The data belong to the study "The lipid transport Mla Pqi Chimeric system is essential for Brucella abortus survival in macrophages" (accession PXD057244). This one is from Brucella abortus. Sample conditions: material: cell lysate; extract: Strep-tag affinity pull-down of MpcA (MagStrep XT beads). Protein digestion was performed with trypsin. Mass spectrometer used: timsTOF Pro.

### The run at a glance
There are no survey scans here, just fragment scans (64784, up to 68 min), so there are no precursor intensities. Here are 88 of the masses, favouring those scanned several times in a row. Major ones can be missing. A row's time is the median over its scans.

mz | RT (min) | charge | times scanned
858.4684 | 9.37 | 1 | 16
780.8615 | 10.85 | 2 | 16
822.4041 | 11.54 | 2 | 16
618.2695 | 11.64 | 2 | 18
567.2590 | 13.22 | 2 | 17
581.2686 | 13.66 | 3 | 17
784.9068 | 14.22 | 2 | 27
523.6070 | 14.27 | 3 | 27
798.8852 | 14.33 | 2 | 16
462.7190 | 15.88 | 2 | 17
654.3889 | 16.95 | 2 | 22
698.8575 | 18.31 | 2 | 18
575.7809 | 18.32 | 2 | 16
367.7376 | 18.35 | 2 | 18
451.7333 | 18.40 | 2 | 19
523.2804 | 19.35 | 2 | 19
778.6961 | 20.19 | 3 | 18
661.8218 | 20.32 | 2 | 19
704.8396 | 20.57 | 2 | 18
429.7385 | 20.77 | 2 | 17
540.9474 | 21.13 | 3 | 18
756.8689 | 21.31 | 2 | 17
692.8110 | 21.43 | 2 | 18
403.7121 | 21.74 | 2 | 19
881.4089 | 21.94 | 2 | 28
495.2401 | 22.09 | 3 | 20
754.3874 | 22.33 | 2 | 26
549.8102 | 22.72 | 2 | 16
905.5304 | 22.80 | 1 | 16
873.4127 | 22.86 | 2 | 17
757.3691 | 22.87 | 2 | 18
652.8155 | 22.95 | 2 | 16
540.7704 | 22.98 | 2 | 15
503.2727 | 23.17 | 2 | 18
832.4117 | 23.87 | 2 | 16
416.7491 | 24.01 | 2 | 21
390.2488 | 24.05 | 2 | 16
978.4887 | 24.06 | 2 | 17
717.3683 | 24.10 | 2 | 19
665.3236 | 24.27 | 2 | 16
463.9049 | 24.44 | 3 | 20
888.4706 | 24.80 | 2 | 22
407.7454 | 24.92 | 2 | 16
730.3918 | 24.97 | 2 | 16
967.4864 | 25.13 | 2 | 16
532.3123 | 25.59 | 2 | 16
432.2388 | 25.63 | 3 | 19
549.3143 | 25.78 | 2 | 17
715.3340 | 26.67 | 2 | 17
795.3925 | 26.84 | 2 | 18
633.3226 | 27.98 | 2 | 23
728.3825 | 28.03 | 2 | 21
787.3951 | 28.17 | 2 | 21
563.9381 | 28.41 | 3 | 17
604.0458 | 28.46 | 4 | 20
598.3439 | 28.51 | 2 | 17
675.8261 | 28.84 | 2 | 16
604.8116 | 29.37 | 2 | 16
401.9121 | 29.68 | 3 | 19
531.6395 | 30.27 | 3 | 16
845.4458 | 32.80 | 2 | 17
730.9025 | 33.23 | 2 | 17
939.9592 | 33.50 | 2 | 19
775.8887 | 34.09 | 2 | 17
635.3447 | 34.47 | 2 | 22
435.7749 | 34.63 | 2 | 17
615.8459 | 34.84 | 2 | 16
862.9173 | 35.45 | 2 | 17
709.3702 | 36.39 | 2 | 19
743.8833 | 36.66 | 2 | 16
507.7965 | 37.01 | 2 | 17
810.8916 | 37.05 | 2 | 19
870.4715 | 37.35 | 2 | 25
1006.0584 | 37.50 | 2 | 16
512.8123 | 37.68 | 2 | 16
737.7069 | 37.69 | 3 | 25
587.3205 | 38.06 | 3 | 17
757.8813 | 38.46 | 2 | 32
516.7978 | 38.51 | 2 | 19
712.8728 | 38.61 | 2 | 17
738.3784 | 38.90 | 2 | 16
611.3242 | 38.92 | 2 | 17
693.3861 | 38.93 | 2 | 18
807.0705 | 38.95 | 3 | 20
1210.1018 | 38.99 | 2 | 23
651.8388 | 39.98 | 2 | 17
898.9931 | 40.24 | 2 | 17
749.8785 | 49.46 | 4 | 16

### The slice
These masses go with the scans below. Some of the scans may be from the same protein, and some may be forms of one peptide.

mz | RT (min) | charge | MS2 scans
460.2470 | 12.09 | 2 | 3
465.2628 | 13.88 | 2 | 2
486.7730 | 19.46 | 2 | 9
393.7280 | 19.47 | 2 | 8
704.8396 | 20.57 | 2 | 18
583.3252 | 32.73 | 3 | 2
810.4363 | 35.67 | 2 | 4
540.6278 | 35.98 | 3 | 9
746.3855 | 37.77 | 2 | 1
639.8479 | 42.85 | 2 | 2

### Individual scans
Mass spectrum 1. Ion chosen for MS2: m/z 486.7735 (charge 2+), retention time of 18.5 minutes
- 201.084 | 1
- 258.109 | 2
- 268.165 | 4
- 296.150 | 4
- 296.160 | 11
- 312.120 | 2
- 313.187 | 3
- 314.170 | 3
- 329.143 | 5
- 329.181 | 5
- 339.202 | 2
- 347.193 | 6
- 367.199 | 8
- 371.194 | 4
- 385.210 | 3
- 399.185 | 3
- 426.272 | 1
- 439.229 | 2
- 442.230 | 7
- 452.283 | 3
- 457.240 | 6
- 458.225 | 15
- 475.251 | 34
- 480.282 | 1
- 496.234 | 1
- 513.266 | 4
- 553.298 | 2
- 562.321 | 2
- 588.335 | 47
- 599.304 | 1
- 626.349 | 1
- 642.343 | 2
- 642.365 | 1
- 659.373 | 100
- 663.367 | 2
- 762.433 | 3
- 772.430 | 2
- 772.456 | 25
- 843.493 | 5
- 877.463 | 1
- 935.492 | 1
Annotated peaks: 347.193: y3+, 475.251: y4+, 588.335: y5+, 659.373: y6+, 772.456: y7+, 843.493: y8+, 201.084: b2+, 314.170: b3+, 385.210: b4+, 626.349: b6+, 329.181: y3-H2O+, 457.240: y4-H2O+, 458.225: y4-NH3+, 642.343: y6-NH3+, 296.160: b3-H2O+, 367.199: b4-H2O+, 480.282: b5-H2O+, 258.109: internal QE, 313.187: internal AIQ, 329.143: internal QEA, 371.194: internal IQE, 426.272: internal IAIQ, 442.230: internal AIQE
Peptide matches: {"EAIAIQEAK": "99%"}

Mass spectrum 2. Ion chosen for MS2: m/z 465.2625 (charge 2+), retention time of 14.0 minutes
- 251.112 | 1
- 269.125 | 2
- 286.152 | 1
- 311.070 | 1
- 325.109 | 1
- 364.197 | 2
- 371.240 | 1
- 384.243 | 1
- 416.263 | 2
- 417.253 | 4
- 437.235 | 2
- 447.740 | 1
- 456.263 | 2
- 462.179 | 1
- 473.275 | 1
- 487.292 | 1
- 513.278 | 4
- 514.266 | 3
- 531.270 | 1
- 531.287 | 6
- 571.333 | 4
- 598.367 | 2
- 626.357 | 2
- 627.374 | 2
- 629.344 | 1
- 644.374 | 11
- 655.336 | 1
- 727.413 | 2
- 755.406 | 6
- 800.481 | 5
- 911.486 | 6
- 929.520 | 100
Annotated peaks: 417.253: y3+, 531.287: y4+, 644.374: y5+, 800.481: y6+, 286.152: b2+, 513.278: b4+, 626.357: b5+, 755.406: b6+, 514.266: y4-NH3+, 269.125: b2-NH3+, 371.240: a3+, 598.367: a5+, 727.413: a6+, 456.263: prec-H2O++, 929.520: prec+
Peptide matches: {"ERLNLER": "99%"}

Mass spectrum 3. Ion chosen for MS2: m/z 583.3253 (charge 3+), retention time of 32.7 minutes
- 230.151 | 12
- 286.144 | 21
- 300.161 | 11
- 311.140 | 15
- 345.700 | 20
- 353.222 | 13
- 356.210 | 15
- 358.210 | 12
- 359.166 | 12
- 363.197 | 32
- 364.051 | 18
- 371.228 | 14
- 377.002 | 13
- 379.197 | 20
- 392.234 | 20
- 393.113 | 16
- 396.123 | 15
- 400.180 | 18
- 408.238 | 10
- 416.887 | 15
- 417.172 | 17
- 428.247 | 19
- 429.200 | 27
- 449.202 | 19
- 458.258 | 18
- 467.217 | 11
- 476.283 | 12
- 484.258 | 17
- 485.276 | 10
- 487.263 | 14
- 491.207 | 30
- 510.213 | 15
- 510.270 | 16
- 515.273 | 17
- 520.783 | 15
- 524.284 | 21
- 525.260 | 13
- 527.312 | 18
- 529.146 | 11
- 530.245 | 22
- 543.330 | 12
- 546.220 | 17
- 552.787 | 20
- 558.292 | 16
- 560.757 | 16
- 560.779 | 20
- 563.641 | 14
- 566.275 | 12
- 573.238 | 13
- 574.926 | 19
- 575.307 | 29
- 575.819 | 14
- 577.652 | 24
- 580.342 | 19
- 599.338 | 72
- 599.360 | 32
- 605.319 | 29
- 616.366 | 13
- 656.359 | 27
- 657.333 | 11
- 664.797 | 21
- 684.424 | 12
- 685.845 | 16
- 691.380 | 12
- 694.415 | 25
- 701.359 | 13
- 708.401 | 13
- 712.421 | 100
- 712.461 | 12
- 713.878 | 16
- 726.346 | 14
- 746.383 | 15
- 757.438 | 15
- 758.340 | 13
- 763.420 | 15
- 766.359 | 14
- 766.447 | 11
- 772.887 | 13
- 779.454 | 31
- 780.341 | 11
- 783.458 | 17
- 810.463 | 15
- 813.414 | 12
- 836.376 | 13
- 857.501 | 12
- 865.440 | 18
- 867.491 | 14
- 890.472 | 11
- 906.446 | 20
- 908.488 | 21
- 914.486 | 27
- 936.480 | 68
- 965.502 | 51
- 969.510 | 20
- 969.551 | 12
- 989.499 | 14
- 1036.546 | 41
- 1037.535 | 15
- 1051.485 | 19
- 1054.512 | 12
Annotated peaks: 580.342: y5+, 708.401: y6+, 908.488: y8+, 965.502: y9+, 1036.546: y10+, 575.307: y11++, 599.338: b5+, 712.421: b6+, 783.458: b7+, 392.234: b7++, 969.510: b9+, 520.783: b10++, 691.380: y6-NH3+, 345.700: y6-H2O++, 890.472: y8-H2O+, 694.415: b6-H2O+, 684.424: a6+, 577.652: prec-NH3+++
Peptide matches: {"KLDELLAGEAQGFTKK": "90%"}

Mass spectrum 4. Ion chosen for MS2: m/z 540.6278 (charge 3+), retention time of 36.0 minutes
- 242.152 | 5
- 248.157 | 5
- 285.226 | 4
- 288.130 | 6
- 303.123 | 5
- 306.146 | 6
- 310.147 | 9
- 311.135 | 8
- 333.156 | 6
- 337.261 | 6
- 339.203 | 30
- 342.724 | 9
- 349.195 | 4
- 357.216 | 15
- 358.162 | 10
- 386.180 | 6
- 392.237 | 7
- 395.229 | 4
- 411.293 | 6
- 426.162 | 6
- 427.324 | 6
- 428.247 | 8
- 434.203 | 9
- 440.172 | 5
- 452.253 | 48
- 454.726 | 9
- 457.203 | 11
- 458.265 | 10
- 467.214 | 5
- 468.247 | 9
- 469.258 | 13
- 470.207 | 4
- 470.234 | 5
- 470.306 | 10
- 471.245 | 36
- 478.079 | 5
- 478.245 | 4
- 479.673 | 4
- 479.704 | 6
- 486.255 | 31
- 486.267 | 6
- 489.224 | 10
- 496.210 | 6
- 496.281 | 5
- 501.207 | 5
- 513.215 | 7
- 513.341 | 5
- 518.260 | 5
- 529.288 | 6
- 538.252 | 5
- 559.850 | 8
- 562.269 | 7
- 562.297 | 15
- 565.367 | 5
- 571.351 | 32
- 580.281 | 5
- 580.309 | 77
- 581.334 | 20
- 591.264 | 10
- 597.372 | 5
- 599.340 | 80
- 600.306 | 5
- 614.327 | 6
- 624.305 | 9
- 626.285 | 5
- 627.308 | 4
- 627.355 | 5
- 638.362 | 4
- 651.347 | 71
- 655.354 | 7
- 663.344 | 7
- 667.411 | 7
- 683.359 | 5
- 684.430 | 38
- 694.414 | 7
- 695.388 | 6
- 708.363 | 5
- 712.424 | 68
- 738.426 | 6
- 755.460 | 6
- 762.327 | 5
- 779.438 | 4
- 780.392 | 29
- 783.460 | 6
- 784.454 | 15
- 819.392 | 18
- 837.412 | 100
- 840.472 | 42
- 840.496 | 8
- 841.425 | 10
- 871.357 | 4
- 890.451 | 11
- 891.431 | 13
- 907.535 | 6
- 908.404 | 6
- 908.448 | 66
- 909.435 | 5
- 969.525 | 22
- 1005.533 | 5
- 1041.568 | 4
Compared with scan 3, the neutral mass is about 128.09 Da lighter. Recurring here: scan 3's b5+, b6+, b7+, b7++ and b9+. Moved by the same mass: scan 3's y5+ to 452.253 (y4+ here), y6+ to 580.309 (y5+ here), y8+ to 780.392 (y7+ here), y9+ to 837.412 (y8+ here), y10+ to 908.448 (y9+ here).
Annotated peaks: 248.157: y2+, 395.229: y3+, 452.253: y4+, 580.309: y5+, 651.347: y6+, 780.392: y7+, 837.412: y8+, 908.448: y9+, 454.726: y9++, 357.216: b3+, 486.255: b4+, 599.340: b5+, 712.424: b6+, 783.460: b7+, 392.237: b7++, 840.472: b8+, 969.525: b9+, 562.297: y5-H2O+, 819.392: y8-H2O+, 891.431: y9-NH3+, 339.203: b3-H2O+, 468.247: b4-H2O+, 581.334: b5-H2O+, 694.414: b6-H2O+, 695.388: b6-NH3+, 684.430: a6+, 242.152: internal LAG, 306.146: internal GFT, 333.156: internal QGF, 358.162: internal LDE, 434.203: internal QGFT, 471.245: internal LDEL
Peptide matches: {"KLDELLAGEAQGFTK": "99%"}

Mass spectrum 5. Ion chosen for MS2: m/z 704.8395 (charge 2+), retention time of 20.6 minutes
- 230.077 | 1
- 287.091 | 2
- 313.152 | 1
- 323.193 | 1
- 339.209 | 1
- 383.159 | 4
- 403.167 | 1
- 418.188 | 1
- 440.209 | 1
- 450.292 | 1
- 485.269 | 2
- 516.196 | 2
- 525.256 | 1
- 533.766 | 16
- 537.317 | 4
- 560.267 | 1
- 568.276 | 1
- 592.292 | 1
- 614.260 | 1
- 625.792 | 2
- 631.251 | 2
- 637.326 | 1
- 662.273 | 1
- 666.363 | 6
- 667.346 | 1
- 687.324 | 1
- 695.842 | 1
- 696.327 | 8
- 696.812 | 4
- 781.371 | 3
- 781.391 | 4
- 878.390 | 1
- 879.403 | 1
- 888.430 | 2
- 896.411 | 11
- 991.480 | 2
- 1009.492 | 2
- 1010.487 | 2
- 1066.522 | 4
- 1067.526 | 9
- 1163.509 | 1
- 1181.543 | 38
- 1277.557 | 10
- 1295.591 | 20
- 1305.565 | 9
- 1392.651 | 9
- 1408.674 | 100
Annotated peaks: -
Peptide matches: none found

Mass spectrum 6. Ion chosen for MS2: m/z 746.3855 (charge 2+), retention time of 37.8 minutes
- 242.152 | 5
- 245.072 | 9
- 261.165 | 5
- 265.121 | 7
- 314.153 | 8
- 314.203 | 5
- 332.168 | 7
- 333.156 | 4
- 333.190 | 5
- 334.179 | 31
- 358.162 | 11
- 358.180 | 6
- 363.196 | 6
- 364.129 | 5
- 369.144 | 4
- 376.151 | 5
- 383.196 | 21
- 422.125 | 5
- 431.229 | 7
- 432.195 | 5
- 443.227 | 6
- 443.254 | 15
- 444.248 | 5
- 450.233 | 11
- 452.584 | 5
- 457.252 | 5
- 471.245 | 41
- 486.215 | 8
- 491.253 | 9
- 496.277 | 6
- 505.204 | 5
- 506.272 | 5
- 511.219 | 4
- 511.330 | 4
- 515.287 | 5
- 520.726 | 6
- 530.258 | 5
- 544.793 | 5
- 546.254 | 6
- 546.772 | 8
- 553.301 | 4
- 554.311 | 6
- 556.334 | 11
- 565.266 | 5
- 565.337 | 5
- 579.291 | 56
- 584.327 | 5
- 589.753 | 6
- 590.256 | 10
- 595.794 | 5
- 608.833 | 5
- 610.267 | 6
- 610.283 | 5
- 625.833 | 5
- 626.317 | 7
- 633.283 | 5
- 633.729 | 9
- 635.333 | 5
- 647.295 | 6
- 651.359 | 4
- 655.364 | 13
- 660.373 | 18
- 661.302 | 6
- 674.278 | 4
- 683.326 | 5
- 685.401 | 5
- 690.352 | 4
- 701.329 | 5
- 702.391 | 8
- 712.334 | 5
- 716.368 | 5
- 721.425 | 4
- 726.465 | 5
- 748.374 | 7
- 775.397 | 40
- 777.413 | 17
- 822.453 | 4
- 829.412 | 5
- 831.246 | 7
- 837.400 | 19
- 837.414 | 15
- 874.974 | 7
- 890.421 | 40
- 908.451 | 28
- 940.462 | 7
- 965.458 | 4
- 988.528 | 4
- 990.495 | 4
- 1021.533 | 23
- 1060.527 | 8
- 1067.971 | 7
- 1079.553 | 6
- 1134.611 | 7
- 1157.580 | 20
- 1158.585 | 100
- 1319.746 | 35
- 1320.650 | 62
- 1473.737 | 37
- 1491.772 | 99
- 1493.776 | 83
Against scan 4, this peptide measures about 128.11 Da lighter. Recurring here: scan 4's y6+, y8+ and y9+. Shifted by that mass: scan 4's b5+ to 471.245 (b4+ here), b6+ to 584.327 (b5+ here), b7+ to 655.364 (b6+ here).
Annotated peaks: 651.359: y6+, 837.414: y8+, 908.451: y9+, 1021.533: y10+, 1134.611: y11+, 358.162: b3+, 471.245: b4+, 584.327: b5+, 655.364: b6+, 890.421: y9-H2O+, 1079.553: b11-H2O+, 443.254: a4+, 556.334: a5+, 1491.772: prec+
Peptide matches: {"LDELLAGEAQGFTK": "80%", "GIYPAVDPLDSTSR at M+1": "5%"}
More than one peptide fits the precursor and some of the fragments.

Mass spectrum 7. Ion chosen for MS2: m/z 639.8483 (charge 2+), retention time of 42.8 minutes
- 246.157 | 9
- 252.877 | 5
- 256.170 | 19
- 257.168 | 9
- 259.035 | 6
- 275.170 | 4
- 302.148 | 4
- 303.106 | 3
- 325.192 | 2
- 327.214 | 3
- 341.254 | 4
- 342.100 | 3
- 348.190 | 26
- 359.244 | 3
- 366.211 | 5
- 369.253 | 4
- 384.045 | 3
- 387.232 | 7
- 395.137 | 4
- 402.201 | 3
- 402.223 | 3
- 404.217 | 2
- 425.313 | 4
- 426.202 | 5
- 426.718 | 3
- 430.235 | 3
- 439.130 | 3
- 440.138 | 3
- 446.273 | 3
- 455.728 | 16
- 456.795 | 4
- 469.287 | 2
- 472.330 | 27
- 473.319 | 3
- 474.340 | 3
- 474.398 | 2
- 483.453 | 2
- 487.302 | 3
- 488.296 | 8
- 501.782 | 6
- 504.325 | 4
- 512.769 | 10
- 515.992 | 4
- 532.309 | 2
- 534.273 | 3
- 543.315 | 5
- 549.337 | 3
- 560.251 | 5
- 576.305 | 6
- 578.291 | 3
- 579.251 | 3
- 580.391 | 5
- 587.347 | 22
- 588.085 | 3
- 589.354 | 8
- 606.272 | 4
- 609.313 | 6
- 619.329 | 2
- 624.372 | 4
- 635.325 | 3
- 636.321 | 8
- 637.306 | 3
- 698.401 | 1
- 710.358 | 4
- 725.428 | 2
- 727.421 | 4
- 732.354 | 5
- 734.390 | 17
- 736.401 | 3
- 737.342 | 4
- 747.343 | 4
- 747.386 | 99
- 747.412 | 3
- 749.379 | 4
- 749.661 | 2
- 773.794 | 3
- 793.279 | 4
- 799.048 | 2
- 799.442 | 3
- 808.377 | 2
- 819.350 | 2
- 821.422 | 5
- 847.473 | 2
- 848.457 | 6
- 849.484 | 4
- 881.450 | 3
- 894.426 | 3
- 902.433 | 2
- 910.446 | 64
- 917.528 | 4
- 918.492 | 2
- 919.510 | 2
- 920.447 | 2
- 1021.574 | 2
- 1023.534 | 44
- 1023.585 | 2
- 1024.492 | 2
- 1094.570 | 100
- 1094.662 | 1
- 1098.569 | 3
Annotated peaks: 246.157: y2+, 359.244: y3+, 472.330: y4+, 587.347: y5+, 747.386: y6+, 910.446: y7+, 455.728: y7++, 1023.534: y8+, 1094.570: y9+, 256.170: b3+, 369.253: b4+, 532.309: b5+, 920.447: b8+, 902.433: b8-H2O+, 341.254: a4+, 348.190: internal ALY, 439.130: internal YC(cam)D
Peptide matches: {"AIALYC(cam)DLIAR": "99%"}
Likely co-fragmented peptide: GSITALVTPFDR [z=2] - 534.273: y4+, 543.315: b6+, 734.390: y6+, 847.473: y7+

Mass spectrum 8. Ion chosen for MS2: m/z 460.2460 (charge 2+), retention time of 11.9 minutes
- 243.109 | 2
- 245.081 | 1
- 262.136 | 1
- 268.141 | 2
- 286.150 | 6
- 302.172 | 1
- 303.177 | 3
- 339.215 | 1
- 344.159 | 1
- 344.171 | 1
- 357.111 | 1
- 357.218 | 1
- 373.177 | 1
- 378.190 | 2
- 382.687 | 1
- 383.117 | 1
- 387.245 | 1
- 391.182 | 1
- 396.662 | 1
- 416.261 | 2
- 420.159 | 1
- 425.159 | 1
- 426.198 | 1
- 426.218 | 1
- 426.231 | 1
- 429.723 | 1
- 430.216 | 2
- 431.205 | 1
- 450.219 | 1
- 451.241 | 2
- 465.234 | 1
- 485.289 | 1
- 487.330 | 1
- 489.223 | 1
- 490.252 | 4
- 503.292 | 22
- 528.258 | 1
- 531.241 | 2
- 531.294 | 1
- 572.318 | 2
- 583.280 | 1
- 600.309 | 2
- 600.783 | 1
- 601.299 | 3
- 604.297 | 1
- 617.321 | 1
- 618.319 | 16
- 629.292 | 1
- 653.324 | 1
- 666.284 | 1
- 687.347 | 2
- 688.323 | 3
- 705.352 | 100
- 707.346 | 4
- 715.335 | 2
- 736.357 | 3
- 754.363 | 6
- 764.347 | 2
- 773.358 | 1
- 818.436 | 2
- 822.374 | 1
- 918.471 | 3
Annotated peaks: 303.177: y2+, 416.261: y3+, 503.292: y4+, 618.319: y5+, 705.352: y6+, 818.436: y7+, 302.172: b3+, 286.150: y2-NH3+, 600.309: y5-H2O+, 601.299: y5-NH3+, 687.347: y6-H2O+, 688.323: y6-NH3+, 344.171: y6-H2O++, 451.241: prec-H2O++
Peptide matches: {"TISN(deam)SIQR": "99%"}

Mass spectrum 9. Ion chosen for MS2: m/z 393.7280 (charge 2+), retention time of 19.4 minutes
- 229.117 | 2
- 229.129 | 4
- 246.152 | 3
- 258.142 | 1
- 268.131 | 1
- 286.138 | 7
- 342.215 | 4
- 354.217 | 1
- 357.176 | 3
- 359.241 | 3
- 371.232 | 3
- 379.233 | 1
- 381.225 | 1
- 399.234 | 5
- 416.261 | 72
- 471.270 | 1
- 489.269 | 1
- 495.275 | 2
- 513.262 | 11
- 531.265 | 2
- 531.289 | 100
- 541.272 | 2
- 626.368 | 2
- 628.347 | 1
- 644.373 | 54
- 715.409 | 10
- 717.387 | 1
Annotated peaks: 359.241: y3+, 416.261: y4+, 531.289: y5+, 644.373: y6+, 715.409: y7+, 229.129: y2-NH3+, 342.215: y3-NH3+, 399.234: y4-NH3+, 626.368: y6-H2O+, 229.117: internal LD, 286.138: internal LDG, 357.176: internal ALDG
Peptide matches: {"AALDGIAR": "99%"}

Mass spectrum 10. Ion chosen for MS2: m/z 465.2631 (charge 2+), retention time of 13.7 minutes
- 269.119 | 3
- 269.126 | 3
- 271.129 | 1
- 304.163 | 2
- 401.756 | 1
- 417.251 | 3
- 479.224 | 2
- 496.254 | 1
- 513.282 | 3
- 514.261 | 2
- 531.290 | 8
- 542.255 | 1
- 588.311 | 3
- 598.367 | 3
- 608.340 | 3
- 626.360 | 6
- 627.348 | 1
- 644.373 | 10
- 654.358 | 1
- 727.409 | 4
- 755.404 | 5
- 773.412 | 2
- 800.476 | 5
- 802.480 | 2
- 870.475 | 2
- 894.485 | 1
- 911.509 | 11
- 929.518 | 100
Same precursor as scan 2 and at about the same time. The peaks in common include scan 2's b4+, b5+, b6+, y3+, y4+, y5+ and y6+.
Annotated peaks: 304.163: y2+, 417.251: y3+, 531.290: y4+, 644.373: y5+, 800.476: y6+, 513.282: b4+, 626.360: b5+, 755.404: b6+, 514.261: y4-NH3+, 627.348: y5-NH3+, 269.126: b2-NH3+, 496.254: b4-NH3+, 598.367: a5+, 727.409: a6+, 929.518: prec+
Peptide matches: {"ERLNLER": "99%"}

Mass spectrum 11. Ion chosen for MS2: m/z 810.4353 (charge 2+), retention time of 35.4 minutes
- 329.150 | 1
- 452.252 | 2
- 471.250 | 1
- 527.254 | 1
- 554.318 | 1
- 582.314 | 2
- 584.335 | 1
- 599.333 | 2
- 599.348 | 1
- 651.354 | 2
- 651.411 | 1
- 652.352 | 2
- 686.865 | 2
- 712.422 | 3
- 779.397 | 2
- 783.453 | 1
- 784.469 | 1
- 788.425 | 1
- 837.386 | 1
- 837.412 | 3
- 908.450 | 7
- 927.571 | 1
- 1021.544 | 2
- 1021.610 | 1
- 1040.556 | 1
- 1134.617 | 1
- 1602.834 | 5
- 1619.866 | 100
The same neutral mass as scan 4, in a different charge state. Recurring here: scan 4's b5+, b6+, b7+, y4+, y6+, y8+ and y9+.
Annotated peaks: 452.252: y4+, 651.354: y6+, 837.412: y8+, 908.450: y9+, 1021.544: y10+, 1134.617: y11+, 599.333: b5+, 712.422: b6+, 783.453: b7+, 1040.556: b10+, 686.865: b13++, 582.314: b5-NH3+, 1619.866: prec+
Peptide matches: {"KLDELLAGEAQGFTK": "99%"}

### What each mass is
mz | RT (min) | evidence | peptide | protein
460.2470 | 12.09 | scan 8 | TISN(deam)SIQR | rpsB
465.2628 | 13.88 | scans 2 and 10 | ERLNLER | rpsB
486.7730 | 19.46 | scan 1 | EAIAIQEAK | rpsB
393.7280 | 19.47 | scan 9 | AALDGIAR | rpsB
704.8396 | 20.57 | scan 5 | no label | -
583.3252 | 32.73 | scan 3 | KLDELLAGEAQGFTKK | rpsB
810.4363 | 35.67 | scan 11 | KLDELLAGEAQGFTK | rpsB
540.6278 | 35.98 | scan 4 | KLDELLAGEAQGFTK | rpsB
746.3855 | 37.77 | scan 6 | LDELLAGEAQGFTK (uncertain) | rpsB, if the peptide is right
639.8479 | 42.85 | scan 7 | AIALYC(cam)DLIAR | rpsB

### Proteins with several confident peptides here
- Scans 1, 2, 3, 4, 7, 8, 9, 10 and 11: 7 peptides of Small ribosomal subunit protein uS2 (rpsB, Q57CX7). These scans cover residues 108-115, 118-140, 170-178 and 210-228 of its 256 residues. Scan 6 may belong here too.